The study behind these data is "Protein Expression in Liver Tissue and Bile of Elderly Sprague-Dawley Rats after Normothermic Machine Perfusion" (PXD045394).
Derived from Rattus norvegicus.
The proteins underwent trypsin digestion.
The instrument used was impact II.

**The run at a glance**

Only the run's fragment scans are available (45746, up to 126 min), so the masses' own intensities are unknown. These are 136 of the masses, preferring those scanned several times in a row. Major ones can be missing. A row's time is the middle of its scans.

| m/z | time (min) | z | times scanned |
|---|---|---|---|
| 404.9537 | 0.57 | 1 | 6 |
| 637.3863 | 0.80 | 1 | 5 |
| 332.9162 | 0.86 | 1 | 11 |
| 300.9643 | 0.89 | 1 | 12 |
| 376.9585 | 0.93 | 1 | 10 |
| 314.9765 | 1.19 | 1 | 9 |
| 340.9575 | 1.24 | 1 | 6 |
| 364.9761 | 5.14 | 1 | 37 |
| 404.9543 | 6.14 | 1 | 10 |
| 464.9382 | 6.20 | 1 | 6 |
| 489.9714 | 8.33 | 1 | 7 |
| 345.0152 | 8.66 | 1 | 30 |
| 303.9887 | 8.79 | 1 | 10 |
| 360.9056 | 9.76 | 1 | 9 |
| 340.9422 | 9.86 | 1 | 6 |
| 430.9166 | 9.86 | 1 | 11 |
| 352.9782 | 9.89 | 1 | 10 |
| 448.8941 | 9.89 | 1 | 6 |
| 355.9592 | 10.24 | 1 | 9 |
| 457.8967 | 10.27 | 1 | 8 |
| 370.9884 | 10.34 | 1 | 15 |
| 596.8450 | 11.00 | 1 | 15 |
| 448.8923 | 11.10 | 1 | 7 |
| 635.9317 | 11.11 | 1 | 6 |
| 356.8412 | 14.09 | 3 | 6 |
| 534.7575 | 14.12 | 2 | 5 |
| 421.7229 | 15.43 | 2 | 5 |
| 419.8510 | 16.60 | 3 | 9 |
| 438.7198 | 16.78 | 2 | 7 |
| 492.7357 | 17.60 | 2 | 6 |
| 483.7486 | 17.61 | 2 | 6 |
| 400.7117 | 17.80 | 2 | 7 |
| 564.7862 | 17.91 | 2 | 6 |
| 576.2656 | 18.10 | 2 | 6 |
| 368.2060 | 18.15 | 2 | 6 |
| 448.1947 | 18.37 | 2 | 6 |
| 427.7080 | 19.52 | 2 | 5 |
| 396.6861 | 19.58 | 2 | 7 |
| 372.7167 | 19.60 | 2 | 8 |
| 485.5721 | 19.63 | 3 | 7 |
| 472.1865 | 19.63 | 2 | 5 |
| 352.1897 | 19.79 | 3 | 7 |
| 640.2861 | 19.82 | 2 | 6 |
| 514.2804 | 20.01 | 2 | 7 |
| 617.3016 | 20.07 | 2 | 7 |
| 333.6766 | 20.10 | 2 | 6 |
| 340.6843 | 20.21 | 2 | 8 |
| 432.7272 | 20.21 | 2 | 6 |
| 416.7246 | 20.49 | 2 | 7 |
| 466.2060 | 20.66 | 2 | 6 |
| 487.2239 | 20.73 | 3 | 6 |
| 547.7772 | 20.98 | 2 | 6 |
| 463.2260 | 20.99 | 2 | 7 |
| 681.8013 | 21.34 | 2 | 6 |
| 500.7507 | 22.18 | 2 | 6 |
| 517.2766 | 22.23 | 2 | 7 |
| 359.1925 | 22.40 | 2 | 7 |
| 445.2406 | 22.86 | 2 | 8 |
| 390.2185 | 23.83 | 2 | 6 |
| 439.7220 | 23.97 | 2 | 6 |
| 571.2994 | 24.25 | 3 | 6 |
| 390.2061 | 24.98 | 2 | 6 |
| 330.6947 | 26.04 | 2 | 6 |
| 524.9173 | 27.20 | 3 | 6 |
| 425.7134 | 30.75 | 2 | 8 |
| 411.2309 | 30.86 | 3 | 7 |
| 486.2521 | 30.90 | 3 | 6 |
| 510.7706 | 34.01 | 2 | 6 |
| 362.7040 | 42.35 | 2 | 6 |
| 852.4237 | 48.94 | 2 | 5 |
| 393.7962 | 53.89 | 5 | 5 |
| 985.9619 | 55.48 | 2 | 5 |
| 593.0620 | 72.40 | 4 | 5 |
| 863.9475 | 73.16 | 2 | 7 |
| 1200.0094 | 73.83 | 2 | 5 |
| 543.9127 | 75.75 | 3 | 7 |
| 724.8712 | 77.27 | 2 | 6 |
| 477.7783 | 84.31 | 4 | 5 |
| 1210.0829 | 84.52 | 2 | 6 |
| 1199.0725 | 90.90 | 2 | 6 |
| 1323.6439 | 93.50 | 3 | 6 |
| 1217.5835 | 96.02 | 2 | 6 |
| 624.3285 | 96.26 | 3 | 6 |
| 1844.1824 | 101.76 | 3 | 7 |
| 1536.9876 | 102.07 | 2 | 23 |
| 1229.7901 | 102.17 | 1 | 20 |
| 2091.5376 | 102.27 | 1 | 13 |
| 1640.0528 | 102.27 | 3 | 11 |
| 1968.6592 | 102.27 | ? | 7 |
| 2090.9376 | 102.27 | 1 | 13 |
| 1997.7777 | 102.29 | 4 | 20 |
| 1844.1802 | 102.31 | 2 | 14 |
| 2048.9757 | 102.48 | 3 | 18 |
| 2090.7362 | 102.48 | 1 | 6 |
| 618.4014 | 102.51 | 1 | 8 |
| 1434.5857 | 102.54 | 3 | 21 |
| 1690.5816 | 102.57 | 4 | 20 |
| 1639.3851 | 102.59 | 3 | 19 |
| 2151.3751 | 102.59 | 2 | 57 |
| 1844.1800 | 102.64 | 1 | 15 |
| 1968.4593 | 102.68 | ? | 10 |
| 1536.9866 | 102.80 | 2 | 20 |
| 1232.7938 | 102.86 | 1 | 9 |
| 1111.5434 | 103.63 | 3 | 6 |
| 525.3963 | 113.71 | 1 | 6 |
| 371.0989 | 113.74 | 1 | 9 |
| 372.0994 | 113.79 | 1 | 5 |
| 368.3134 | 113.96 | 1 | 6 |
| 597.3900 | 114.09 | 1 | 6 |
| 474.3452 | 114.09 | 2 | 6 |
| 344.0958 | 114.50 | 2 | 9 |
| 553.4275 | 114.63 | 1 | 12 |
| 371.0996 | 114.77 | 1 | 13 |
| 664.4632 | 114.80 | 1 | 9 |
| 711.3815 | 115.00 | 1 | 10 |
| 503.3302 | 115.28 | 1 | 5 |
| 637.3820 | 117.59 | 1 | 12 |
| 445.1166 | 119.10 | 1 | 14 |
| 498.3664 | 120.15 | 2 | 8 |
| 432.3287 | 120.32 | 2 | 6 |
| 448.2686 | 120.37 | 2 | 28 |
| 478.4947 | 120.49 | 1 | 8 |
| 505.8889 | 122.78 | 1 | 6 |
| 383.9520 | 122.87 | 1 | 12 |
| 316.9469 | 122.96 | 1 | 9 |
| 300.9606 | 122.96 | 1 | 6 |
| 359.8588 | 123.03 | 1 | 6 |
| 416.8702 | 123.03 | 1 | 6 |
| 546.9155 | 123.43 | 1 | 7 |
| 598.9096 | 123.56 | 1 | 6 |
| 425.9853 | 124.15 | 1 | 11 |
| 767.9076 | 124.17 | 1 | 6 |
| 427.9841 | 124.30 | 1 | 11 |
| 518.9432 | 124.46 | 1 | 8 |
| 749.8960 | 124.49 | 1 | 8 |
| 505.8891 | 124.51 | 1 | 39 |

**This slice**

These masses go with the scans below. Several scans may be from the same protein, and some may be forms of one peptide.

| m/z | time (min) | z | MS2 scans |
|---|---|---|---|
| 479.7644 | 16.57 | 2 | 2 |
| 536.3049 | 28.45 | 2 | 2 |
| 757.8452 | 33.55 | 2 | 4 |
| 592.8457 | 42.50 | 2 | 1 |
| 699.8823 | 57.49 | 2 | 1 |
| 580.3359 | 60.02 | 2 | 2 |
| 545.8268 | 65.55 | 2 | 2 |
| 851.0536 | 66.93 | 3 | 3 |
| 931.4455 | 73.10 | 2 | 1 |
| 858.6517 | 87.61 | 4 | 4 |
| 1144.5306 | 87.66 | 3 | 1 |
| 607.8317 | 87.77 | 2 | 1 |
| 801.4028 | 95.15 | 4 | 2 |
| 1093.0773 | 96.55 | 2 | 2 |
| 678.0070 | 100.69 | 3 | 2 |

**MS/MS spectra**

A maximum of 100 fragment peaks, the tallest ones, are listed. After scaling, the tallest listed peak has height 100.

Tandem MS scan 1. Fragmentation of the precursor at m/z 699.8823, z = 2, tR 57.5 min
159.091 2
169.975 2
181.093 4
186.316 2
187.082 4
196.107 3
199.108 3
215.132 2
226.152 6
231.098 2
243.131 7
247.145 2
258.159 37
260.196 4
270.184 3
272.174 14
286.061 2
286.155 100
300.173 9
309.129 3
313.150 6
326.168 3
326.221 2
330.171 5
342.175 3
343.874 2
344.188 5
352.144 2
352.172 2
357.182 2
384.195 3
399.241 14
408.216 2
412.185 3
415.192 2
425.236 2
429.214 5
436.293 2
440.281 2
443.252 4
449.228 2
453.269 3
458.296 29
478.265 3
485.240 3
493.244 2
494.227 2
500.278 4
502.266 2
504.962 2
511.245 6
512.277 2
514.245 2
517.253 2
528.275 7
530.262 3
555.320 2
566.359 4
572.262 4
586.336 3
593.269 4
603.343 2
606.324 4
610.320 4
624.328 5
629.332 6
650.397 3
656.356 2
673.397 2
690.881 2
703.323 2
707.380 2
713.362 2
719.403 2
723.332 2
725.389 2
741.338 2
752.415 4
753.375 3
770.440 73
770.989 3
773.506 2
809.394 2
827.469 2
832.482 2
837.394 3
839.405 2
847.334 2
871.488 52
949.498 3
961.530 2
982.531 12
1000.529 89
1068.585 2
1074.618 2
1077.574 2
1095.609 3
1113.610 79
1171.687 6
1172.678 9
Rank 1: VWIETPTNPTLK, 99%
Source protein: Cystathionine gamma-lyase (Cth, P18757)
Assigned peaks:
159.091,W immonium
199.108,TP internal
231.098,ET internal
258.159,a2+
260.196,y2+
272.174,WI-CO internal
286.155,b2+
300.173,WI internal
313.150,PTN internal
399.241,b3+
429.214,WIE internal
440.281,y4-H2O+
458.296,y4+
528.275,b4+
530.262,WIET internal
555.320,y5-NH3+
629.332,b5+
656.356,y6-NH3+
690.881,prec-H2O++
770.440,y7+
871.488,y8+
982.531,y9-H2O+
1000.529,y9+
1095.609,y10-H2O+
1113.610,y10+

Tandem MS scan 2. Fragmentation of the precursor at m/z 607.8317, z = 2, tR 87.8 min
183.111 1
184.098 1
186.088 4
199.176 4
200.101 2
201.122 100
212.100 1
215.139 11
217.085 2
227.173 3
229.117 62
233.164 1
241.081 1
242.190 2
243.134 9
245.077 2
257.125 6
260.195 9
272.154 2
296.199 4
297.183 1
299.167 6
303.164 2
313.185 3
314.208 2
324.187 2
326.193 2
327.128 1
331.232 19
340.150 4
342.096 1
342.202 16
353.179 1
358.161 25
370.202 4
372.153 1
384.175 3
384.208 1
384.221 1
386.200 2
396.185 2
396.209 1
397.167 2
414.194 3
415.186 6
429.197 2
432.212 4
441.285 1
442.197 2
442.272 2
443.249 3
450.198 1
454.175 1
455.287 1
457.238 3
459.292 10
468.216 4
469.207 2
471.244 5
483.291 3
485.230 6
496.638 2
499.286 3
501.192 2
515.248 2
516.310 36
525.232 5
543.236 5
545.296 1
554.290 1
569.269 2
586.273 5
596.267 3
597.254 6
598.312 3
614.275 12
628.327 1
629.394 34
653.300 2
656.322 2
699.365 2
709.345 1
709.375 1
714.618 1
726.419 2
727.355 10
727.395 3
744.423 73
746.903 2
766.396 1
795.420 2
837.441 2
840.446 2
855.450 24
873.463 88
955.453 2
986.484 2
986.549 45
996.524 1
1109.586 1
Rank 1: DLLEDLGQALK, 99%
Source protein: Cystathionine gamma-lyase (Cth, P18757)
Assigned peaks:
186.088,GQ internal
200.101,QA internal
201.122,a2+
215.139,LE-CO internal
227.173,LL internal
229.117,b2+
243.134,LE internal
245.077,ED internal
257.125,GQA internal
260.195,y2+
313.185,QAL internal
314.208,a3+
324.187,b3-H2O+
331.232,y3+
340.150,LED-H2O internal
342.202,b3+
358.161,LED internal
414.194,DLGQ internal
442.272,y4-NH3+
443.249,a4+
459.292,y4+
471.244,b4+
499.286,y5-NH3+
516.310,y5+
586.273,b5+
629.394,y6+
699.365,b6+
726.419,y7-H2O+
727.395,y7-NH3+
744.423,y7+
855.450,y8-H2O+
873.463,y8+
986.549,y9+

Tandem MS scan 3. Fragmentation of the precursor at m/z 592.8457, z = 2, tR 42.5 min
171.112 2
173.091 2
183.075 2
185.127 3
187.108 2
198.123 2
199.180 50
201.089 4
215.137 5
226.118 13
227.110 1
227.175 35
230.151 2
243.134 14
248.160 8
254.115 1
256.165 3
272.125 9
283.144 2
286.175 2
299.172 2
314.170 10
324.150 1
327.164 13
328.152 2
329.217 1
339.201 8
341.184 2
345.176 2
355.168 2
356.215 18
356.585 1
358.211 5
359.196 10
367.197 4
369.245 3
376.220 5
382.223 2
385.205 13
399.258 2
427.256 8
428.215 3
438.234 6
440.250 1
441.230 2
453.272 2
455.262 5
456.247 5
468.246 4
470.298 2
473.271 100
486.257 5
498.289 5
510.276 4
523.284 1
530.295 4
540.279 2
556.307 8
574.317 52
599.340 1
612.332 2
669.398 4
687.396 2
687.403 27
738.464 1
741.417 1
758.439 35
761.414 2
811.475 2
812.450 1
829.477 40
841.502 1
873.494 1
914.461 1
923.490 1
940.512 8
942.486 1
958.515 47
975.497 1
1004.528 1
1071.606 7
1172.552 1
Rank 1: LLEAAITPQTK, 99%
Source protein: Cystathionine gamma-lyase (Cth, P18757)
Assigned peaks:
185.127,AI internal
198.123,PQ-CO internal
199.180,a2+
215.137,IT internal
226.118,PQ internal
227.175,b2+
230.151,y2-H2O+
243.134,LE internal
248.160,y2+
254.115,EAA-H2O internal
256.165,AAI internal
272.125,EAA internal
286.175,AIT internal
314.170,LEA internal
327.164,TPQ internal
356.215,b3+
358.211,y3-H2O+
359.196,y3-NH3+
376.220,y3+
385.205,LEAA internal
399.258,a4+
427.256,b4+
428.215,TPQT internal
440.250,ITPQ internal
455.262,y4-H2O+
456.247,y4-NH3+
470.298,a5+
473.271,y4+
498.289,b5+
556.307,y5-H2O+
574.317,y5+
669.398,y6-H2O+
687.403,y6+
741.417,y7-NH3+
758.439,y7+
811.475,y8-H2O+
812.450,y8-NH3+
829.477,y8+
940.512,y9-H2O+
958.515,y9+
1071.606,y10+

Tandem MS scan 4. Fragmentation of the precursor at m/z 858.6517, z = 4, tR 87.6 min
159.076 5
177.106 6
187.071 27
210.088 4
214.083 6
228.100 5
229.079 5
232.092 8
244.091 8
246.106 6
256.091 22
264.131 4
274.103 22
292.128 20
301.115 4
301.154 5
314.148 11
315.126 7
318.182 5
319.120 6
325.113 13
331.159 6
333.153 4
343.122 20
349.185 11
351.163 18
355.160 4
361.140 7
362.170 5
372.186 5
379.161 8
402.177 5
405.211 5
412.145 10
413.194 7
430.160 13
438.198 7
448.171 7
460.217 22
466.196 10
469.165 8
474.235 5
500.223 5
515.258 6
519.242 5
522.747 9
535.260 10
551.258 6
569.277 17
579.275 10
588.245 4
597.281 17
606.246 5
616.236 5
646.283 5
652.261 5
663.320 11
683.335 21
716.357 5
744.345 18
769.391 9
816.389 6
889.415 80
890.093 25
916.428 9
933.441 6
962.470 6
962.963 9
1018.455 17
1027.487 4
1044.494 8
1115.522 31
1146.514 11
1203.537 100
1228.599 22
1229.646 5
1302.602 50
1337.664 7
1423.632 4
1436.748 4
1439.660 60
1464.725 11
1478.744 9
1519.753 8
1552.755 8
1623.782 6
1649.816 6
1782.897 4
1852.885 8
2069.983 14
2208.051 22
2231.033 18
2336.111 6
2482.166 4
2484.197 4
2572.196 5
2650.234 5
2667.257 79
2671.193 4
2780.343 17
Rank 1: DASSSGFLPSFQHFATQAIHVGQEPEQWSSR, 99%
Source protein: a variant or close relative of Cystathionine gamma-lyase (Cth, P18757)
Assigned peaks:
159.076,a2+
187.071,b2+
214.083,SSG-H2O internal
232.092,SSG internal
246.106,a3+
256.091,b3-H2O+
274.103,b3+
292.128,SGF internal
318.182,GFL internal
343.122,b4-H2O+
349.185,y3+
355.160,QEP internal
361.140,b4+
372.186,ATQA internal
379.161,SSGF internal
402.177,QWS internal
405.211,SGFL internal
413.194,FQH internal
430.160,b5-H2O+
448.171,b5+
460.217,PSFQ internal
500.223,SFQH internal
535.260,y4+
597.281,PSFQH internal
652.261,b7+
663.320,y5+
744.345,PSFQHF internal
889.415,y7+
962.470,y17++
962.963,y17++ 13C
1018.455,y8+
1027.487,y18-NH3++
1146.514,y9+
1203.537,y10+
1302.602,y11+
1439.660,y12+
1552.755,y13+
1623.782,y14+
1852.885,y16+
2208.051,y19+
2336.111,y20+
2650.234,y23-NH3+
2667.257,y23+
2780.343,y24+

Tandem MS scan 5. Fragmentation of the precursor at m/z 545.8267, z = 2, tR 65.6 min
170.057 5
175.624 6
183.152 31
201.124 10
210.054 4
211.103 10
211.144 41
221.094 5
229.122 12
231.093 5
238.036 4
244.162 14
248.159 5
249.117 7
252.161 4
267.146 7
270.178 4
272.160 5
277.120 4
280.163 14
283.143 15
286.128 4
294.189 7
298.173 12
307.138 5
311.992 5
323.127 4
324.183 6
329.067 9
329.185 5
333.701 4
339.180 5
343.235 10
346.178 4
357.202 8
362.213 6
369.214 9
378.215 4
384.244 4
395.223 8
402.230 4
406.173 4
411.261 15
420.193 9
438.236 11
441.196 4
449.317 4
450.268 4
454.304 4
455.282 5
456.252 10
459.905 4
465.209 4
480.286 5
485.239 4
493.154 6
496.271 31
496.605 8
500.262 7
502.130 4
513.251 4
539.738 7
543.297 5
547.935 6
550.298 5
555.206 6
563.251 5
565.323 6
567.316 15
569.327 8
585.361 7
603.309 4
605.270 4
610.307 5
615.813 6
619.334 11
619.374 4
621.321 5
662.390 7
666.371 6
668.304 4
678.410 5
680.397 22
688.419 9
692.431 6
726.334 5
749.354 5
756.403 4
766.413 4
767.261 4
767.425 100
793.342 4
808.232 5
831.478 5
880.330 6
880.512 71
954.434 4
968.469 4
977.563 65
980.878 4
Rank 1: LPISLATTFK, 99%
Source protein: Cystathionine gamma-lyase (Cth, P18757)
Assigned peaks:
183.152,a2+
201.124,IS internal
211.144,b2+
272.160,SLA internal
280.163,PIS-H2O internal
298.173,PIS internal
395.223,y3+
411.261,b4+
480.286,y9-H2O++
496.271,y4+
550.298,y5-NH3+
567.316,y5+
662.390,y6-H2O+
678.410,b7-H2O+
680.397,y6+
767.425,y7+
880.512,y8+
977.563,y9+

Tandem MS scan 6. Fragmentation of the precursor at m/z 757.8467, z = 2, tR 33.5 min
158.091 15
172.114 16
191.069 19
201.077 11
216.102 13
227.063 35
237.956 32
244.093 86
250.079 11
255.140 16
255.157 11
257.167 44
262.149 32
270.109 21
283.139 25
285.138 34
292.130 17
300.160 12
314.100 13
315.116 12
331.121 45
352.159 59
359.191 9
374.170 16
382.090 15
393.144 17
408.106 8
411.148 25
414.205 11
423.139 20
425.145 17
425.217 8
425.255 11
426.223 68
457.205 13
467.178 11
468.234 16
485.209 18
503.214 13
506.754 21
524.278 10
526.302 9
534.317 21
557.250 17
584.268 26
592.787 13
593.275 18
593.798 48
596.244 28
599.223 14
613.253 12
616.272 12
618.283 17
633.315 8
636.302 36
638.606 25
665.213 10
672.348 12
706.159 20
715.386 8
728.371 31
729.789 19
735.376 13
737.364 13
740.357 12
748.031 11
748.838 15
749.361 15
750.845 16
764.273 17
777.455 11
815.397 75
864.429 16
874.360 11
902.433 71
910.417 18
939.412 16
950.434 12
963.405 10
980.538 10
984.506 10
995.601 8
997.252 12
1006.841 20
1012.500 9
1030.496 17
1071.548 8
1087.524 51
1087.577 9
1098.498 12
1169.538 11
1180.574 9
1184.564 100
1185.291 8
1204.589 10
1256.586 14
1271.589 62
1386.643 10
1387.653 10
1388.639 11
Rank 1: QDSPGQSSGFVYSR, 99%
Source protein: Cystathionine gamma-lyase (Cth, P18757)
Assigned peaks:
158.091,y1-NH3+
216.102,a2+
227.063,b2-NH3+
244.093,b2+
262.149,y2+
283.139,PGQ internal
292.130,SGF internal
314.100,b3-NH3+
331.121,b3+
411.148,b4-NH3+
425.217,y3+
457.205,PGQSS internal
506.754,y9-H2O++
524.278,y4+
584.268,y11-NH3++
592.787,y11++
613.253,b6+
636.302,y12++
728.371,y6+
748.838,prec-H2O++
815.397,y7+
902.433,y8+
1012.500,y9-H2O+
1030.496,y9+
1087.524,y10+
1184.564,y11+
1271.589,y12+
1386.643,y13+
1387.653,y13+ 13C

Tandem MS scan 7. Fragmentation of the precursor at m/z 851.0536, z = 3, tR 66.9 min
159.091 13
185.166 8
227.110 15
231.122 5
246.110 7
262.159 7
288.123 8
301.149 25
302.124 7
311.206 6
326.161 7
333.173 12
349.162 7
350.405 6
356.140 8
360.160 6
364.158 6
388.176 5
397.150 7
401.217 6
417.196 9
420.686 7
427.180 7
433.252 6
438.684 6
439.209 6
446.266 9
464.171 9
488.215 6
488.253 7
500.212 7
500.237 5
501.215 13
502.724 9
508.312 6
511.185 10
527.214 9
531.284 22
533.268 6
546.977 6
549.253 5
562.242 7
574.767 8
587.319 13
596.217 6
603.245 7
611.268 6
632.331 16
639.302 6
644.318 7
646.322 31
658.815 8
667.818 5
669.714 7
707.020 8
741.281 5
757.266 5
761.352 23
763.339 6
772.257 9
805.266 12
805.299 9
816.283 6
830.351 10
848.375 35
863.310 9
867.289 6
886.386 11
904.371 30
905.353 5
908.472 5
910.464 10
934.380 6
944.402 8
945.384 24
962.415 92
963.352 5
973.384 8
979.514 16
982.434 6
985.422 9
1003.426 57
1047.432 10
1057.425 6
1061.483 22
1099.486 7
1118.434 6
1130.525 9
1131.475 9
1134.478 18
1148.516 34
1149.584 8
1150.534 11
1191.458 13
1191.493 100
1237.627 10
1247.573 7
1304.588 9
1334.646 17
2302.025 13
Rank 1: YMNGHSDVVMGLVSVNSDDLNER, 99%
Source protein: a variant or close relative of Cystathionine gamma-lyase (Cth, P18757)
Assigned peaks:
302.124,b5++
397.150,GHSD internal
531.284,y4+
574.767,y10++
603.245,b5+
646.322,y5+
761.352,y6+
805.299,b7+
830.351,y7-H2O+
848.375,y7+
904.371,b8+
944.402,y8-H2O+
945.384,y8-NH3+
962.415,y8+
985.422,b9-H2O+
1003.426,b9+
1061.483,y9+
1130.525,y10-H2O+
1131.475,y10-NH3+
1134.478,b10+
1148.516,y10+
1191.493,b11+
1247.573,y11+
1304.588,b12+

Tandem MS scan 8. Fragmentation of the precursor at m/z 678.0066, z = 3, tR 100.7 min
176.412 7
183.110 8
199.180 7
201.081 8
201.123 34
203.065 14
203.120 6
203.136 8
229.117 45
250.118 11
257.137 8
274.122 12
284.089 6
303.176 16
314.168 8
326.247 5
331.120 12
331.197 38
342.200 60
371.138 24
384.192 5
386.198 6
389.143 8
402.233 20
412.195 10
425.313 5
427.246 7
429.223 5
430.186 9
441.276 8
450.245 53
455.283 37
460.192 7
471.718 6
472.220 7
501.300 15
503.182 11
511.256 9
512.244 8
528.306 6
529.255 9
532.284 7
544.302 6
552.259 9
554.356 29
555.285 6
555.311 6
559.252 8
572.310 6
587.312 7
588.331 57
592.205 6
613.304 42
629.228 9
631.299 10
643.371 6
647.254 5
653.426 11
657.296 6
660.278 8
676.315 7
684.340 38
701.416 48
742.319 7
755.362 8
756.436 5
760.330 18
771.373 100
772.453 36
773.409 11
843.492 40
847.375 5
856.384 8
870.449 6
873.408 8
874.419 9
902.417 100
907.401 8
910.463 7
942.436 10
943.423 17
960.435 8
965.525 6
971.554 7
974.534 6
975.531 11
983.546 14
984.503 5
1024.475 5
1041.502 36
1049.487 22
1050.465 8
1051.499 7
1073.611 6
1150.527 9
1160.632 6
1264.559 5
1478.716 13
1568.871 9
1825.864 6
Rank 1: DIILVVDNTFMSAYFQR, 99%
Source protein: Cystathionine gamma-lyase (Cth, P18757)
Assigned peaks:
201.123,a2+
229.117,b2+
303.176,y2+
314.168,VVD internal
342.200,b3+
386.198,y6++
425.313,ILVV internal
450.245,y3+
455.283,b4+
554.356,b5+
613.304,y4+
653.426,b6+
684.340,y5+
771.373,y6+
902.417,y7+
965.525,b9-H2O+
983.546,b9+
1049.487,y8+
1150.527,y9+
1264.559,y10+

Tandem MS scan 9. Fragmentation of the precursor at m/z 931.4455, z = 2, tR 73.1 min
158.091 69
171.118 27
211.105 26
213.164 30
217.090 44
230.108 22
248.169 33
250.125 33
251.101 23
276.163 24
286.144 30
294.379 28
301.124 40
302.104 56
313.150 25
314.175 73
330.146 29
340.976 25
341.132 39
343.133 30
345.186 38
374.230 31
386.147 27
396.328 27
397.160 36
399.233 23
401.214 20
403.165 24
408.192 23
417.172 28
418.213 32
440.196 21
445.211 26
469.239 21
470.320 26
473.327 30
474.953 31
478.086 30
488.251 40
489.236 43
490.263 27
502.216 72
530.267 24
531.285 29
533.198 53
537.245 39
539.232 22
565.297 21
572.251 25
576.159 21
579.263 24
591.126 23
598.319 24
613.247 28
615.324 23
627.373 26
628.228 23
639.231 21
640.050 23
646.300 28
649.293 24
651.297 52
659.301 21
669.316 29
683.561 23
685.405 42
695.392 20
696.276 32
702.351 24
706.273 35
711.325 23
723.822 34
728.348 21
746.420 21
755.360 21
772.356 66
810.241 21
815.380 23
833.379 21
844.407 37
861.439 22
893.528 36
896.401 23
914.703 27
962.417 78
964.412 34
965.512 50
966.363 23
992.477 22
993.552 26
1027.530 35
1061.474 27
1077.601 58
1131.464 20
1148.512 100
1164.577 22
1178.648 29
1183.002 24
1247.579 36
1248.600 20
Compared with scan 7, this peptide measures about 689.26 Da lighter. The peaks in common include scan 7's y4+, y8+, y9+, y10+ and y11+. Shifted by that mass: that scan's b10+ to 445.211 (b4+ here), b12+ to 615.324 (b6+ here).
Rank 1: DVVMGLVSVNSDDLNER, 99%
Source protein: a variant or close relative of Cystathionine gamma-lyase (Cth, P18757)
Assigned peaks:
158.091,y1-NH3+
314.175,b3+
418.213,y3+
445.211,b4+
531.285,y4+
615.324,b6+
962.417,y8+
1061.474,y9+
1148.512,y10+
1247.579,y11+

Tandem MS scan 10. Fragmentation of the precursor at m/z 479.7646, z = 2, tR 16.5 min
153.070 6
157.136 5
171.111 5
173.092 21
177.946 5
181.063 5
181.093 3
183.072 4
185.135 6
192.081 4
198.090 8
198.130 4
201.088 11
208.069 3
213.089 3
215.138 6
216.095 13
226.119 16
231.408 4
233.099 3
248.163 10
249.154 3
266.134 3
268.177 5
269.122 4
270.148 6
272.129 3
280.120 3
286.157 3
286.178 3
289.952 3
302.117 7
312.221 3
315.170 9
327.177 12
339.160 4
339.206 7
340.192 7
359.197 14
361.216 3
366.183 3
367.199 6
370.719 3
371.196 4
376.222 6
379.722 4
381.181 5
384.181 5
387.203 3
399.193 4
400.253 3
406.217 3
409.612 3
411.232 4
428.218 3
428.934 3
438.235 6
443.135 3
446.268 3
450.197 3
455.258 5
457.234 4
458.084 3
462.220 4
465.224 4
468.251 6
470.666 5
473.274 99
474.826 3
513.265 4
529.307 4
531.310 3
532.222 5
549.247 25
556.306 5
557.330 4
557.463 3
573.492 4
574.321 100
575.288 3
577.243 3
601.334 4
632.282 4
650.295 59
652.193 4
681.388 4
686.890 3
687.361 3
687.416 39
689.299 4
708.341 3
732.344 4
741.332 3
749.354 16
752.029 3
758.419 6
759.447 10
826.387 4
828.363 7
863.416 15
Relative to scan 3, this peptide measures about 226.16 Da lighter. Recurring here: scan 3's y2+, y3+, y4+, y5+ and y6+. Moved by the same mass: that scan's b4+ to 201.088 (b2+ here), b5+ to 272.129 (b3+ here).
Rank 1: EAAITPQTK, 99%
Source protein: Cystathionine gamma-lyase (Cth, P18757)
Assigned peaks:
173.092,a2+
201.088,b2+
215.138,IT internal
226.119,PQ internal
248.163,y2+
272.129,b3+
286.178,AIT internal
359.197,y3-NH3+
367.199,b4-H2O+
370.719,y7-H2O++
376.222,y3+
379.722,y7++
428.218,TPQT internal
455.258,y4-H2O+
468.251,b5-H2O+
473.274,y4+
556.306,y5-H2O+
574.321,y5+
687.416,y6+

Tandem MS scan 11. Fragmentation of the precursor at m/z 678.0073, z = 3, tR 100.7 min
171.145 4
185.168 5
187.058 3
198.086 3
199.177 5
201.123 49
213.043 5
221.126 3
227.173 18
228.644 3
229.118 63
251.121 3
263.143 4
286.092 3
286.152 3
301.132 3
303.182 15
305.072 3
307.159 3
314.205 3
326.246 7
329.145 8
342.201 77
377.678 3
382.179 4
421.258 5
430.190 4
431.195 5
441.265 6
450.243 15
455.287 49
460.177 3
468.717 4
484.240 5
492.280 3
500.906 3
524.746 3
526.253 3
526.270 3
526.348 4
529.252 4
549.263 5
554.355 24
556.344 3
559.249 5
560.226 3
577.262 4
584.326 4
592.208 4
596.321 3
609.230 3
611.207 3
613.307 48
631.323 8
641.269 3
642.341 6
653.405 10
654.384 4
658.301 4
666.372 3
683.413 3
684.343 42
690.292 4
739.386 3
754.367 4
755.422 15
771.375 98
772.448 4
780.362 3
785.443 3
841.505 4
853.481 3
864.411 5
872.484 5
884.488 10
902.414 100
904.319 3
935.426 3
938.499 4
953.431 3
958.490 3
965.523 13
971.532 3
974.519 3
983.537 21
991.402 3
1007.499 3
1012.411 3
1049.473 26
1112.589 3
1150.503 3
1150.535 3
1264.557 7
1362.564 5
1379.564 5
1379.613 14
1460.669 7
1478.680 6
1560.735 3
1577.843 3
Same precursor as scan 8 and at about the same time. The peaks in common include scan 8's y3+, y4+, y5+, y6+, y7+, y8+, y9+ and y10+.
Rank 1: DIILVVDNTFMSAYFQR, 99%
Source protein: Cystathionine gamma-lyase (Cth, P18757)
Assigned peaks:
201.123,a2+
227.173,II internal
229.118,b2+
286.152,y2-NH3+
303.182,y2+
307.159,y4++
314.205,a3+
326.246,ILV internal
329.145,VDN internal
342.201,b3+
377.678,y6-NH3++
430.190,VDNT internal
450.243,y3+
455.287,b4+
554.355,b5+
613.307,y4+
684.343,y5+
771.375,y6+
780.362,y13-H2O++
902.414,y7+
965.523,b9-H2O+
983.537,b9+
1049.473,y8+
1112.589,b10-H2O+
1150.535,y9+
1264.557,y10+
1362.564,y11-NH3+
1379.613,y11+
1460.669,y12-H2O+
1478.680,y12+
1560.735,y13-NH3+

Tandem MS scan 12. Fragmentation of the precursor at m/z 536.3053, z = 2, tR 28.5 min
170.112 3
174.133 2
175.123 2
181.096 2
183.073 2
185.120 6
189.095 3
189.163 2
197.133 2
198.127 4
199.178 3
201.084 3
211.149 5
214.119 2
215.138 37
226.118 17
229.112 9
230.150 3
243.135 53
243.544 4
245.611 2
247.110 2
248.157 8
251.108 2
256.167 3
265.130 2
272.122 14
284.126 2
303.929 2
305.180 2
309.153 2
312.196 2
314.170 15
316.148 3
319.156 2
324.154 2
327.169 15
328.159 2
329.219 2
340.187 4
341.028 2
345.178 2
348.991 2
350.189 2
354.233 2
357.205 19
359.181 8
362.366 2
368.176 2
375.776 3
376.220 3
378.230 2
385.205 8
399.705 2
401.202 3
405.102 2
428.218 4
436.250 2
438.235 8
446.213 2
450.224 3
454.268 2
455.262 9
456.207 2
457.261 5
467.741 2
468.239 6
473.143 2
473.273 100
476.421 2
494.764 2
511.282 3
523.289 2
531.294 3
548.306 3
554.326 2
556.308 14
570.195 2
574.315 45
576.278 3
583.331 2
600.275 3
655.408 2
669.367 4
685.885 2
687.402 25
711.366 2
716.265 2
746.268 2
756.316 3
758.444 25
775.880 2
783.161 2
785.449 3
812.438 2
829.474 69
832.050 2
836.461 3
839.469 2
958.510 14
Relative to scan 3, the neutral mass is about 113.08 Da lighter. Recurring here: that scan's y2+, y3+, y4+, y5+, y6+, y7+, y8+ and y9+. Shifted by that mass: scan 3's b3+ to 243.135 (b2+ here), b4+ to 314.170 (b3+ here), b5+ to 385.205 (b4+ here).
Rank 1: LEAAITPQTK, 99%
Source protein: Cystathionine gamma-lyase (Cth, P18757)
Assigned peaks:
201.084,EA internal
215.138,a2+
226.118,PQ internal
230.150,y2-H2O+
243.135,b2+
248.157,y2+
272.122,EAA internal
314.170,b3+
376.220,y3+
385.205,b4+
455.262,y4-H2O+
473.273,y4+
556.308,y5-H2O+
574.315,y5+
687.402,y6+
758.444,y7+
812.438,y8-NH3+
829.474,y8+
958.510,y9+

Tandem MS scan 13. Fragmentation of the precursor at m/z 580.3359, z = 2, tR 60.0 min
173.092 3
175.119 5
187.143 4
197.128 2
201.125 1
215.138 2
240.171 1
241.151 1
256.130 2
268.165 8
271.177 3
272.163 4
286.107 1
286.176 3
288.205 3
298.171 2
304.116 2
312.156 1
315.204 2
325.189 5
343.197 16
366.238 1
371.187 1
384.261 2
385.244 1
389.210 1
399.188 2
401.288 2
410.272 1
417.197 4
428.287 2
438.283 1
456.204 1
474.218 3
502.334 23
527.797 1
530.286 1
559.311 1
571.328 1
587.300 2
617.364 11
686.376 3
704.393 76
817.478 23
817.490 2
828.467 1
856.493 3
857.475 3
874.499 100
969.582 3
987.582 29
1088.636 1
Rank 1: ATLGISDTLIR, 99%
Source protein: Cystathionine gamma-lyase (Cth, P18757)
Assigned peaks:
173.092,b2+
175.119,y1+
187.143,TL-CO internal
197.128,TL-H2O internal
201.125,IS internal
215.138,TL internal
268.165,b3-H2O+
271.177,y2-NH3+
272.163,TLG internal
286.176,b3+
288.205,y2+
304.116,SDT internal
315.204,a4+
325.189,b4-H2O+
343.197,b4+
384.261,y3-NH3+
385.244,TLGI internal
401.288,y3+
417.197,ISDT internal
502.334,y4+
571.328,prec-H2O++
617.364,y5+
704.393,y6+
817.478,y7+
856.493,y8-H2O+
857.475,y8-NH3+
874.499,y8+
987.582,y9+
1088.636,y10+

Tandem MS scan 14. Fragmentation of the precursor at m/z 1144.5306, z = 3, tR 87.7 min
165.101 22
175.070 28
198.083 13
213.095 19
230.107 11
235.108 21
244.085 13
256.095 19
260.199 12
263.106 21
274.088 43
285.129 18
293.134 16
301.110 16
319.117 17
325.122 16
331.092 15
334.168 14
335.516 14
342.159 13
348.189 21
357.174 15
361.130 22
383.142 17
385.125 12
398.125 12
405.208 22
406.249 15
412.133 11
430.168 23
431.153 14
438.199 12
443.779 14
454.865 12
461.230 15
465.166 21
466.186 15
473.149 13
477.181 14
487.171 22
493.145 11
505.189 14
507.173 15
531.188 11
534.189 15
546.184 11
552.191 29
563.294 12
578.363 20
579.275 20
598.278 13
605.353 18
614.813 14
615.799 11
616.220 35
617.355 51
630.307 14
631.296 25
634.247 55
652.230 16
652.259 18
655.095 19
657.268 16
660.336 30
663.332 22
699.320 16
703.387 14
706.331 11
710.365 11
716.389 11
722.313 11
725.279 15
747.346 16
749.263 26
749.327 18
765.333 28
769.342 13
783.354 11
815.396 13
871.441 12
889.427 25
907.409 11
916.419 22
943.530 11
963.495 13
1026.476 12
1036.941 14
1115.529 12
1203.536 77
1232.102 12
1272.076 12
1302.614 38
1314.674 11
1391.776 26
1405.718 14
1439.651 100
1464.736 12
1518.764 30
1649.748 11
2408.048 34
The same neutral mass as scan 4, in a different charge state and at about the same time. Recurring here: that scan's b4+, b7+, y5+, y7+, y10+, y11+ and y12+.
Rank 1: DASSSGFLPSFQHFATQAIHVGQEPEQWSSR, 90%
Source protein: a variant or close relative of Cystathionine gamma-lyase (Cth, P18757)
Assigned peaks:
256.095,b3-H2O+
361.130,b4+
487.171,b6-H2O+
505.189,b6+
634.247,b7-H2O+
652.259,b7+
663.332,y5+
765.333,b8+
889.427,y7+
1203.536,y10+
1272.076,b24++
1302.614,y11+
1439.651,y12+

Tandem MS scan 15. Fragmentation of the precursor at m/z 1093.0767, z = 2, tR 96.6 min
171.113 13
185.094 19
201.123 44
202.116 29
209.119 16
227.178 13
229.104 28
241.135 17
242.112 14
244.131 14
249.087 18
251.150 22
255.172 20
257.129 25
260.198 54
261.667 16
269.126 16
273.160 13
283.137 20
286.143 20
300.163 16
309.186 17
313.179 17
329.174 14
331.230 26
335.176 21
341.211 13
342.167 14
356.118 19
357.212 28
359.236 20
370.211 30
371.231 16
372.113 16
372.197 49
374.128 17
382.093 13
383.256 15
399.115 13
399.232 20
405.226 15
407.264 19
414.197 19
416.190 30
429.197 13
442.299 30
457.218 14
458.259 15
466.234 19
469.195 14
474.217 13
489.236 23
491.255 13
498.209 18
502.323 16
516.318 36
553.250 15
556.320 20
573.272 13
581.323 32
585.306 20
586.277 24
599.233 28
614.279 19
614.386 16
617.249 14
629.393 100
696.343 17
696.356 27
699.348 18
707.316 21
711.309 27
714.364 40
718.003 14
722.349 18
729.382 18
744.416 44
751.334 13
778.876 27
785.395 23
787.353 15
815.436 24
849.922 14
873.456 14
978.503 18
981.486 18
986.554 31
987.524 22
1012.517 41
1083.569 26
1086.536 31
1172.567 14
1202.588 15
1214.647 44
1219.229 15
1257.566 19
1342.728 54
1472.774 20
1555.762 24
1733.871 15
Relative to scan 2, this peptide measures about 970.49 Da heavier. Recurring here: scan 2's y2+, y3+, y5+, y6+, y7+, y8+ and y9+.
Rank 1: LSVGLEDEKDLLEDLGQALK, 99%
Source protein: Cystathionine gamma-lyase (Cth, P18757)
Assigned peaks:
201.123,b2+
244.131,SVG internal
260.198,y2+
331.230,y3+
357.212,b4+
414.197,DLGQ internal
516.318,y5+
581.323,b6-H2O+
629.393,y6+
696.356,b7-H2O+
714.364,b7+
744.416,y7+
778.876,b14++
785.395,y14-NH3++
849.922,y15-NH3++
873.456,y8+
986.554,y9+
1086.536,b10+
1214.647,y11+

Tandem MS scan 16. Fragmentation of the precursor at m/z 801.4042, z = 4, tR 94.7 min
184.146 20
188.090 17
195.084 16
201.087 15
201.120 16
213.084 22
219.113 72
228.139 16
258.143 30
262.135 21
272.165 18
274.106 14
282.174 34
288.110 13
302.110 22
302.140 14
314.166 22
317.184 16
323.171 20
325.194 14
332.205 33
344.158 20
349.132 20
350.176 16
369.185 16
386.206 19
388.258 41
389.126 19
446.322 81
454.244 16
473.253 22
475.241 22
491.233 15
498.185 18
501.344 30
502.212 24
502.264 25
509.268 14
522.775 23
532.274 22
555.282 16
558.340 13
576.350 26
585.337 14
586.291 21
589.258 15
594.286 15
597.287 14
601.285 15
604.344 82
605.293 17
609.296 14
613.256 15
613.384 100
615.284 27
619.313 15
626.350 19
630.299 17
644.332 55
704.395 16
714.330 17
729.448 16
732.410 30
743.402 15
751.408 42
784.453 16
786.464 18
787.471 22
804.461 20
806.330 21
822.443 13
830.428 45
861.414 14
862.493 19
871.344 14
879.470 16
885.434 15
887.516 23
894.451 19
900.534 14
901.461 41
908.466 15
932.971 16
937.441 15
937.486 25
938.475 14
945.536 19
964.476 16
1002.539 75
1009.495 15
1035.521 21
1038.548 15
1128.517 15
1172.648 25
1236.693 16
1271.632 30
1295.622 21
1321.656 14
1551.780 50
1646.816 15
Rank 1: FALAESLGGYESLAELPAIMTHASVPEKDR, 90%
Source protein: Cystathionine gamma-lyase (Cth, P18757)
Assigned peaks:
219.113,b2+
532.274,b5+
619.313,b6+
644.332,y5+
743.402,y6+
830.428,y7+
901.461,y8+
932.971,y17++
1009.495,b10+
1038.548,y9+
1551.780,y14+

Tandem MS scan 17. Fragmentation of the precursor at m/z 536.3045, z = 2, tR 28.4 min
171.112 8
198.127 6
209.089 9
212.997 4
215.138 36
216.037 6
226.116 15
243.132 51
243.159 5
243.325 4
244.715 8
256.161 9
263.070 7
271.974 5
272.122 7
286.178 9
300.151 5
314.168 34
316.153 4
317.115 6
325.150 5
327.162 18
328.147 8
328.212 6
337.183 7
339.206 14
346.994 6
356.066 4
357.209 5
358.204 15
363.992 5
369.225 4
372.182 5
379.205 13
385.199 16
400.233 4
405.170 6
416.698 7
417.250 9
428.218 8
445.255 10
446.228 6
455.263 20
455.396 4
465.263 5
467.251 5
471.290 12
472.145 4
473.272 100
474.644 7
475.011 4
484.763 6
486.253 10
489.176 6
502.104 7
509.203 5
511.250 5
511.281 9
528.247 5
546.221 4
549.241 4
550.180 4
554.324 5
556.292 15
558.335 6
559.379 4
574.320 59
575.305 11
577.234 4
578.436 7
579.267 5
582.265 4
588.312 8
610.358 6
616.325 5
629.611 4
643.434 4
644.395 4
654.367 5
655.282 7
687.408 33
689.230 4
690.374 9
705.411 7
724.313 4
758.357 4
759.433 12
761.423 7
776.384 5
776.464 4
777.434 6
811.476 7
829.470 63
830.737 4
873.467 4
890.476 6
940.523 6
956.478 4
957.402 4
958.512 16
The same precursor as scan 12 and at about the same time. The peaks in common include that scan's b2+, b3+, y4+, y5+, y8+ and y9+.
Rank 1: LEAAITPQTK, 99%
Source protein: Cystathionine gamma-lyase (Cth, P18757)
Assigned peaks:
215.138,a2+
226.116,PQ internal
243.132,b2+
272.122,EAA internal
286.178,a3+
314.168,b3+
327.162,TPQ internal
357.209,AAIT internal
358.204,y3-H2O+
455.263,y4-H2O+
473.272,y4+
574.320,y5+
829.470,y8+
958.512,y9+

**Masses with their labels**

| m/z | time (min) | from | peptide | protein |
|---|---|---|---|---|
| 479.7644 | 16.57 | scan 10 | EAAITPQTK | Cth |
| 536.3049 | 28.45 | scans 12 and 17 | LEAAITPQTK | Cth |
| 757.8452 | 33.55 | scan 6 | QDSPGQSSGFVYSR | Cth |
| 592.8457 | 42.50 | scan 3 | LLEAAITPQTK | Cth |
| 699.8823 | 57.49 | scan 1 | VWIETPTNPTLK | Cth |
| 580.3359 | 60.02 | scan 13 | ATLGISDTLIR | Cth |
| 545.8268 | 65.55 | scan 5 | LPISLATTFK | Cth |
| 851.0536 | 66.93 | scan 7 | YMNGHSDVVMGLVSVNSDDLNER | a variant or close relative of Cth |
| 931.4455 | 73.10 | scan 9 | DVVMGLVSVNSDDLNER | a variant or close relative of Cth |
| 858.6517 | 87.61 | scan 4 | DASSSGFLPSFQHFATQAIHVGQEPEQWSSR | a variant or close relative of Cth |
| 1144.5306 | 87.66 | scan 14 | DASSSGFLPSFQHFATQAIHVGQEPEQWSSR | a variant or close relative of Cth |
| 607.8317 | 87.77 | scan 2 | DLLEDLGQALK | Cth |
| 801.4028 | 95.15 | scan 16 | FALAESLGGYESLAELPAIMTHASVPEKDR | Cth |
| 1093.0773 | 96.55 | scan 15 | LSVGLEDEKDLLEDLGQALK | Cth |
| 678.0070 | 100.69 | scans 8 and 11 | DIILVVDNTFMSAYFQR | Cth |

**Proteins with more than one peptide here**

- Scans 1, 2, 3, 4, 5, 6, 7, 8, 9, 10, 11, 12, 13, 14, 15, 16 and 17: 14 peptides of Cystathionine gamma-lyase (Cth, P18757) or of its close relatives.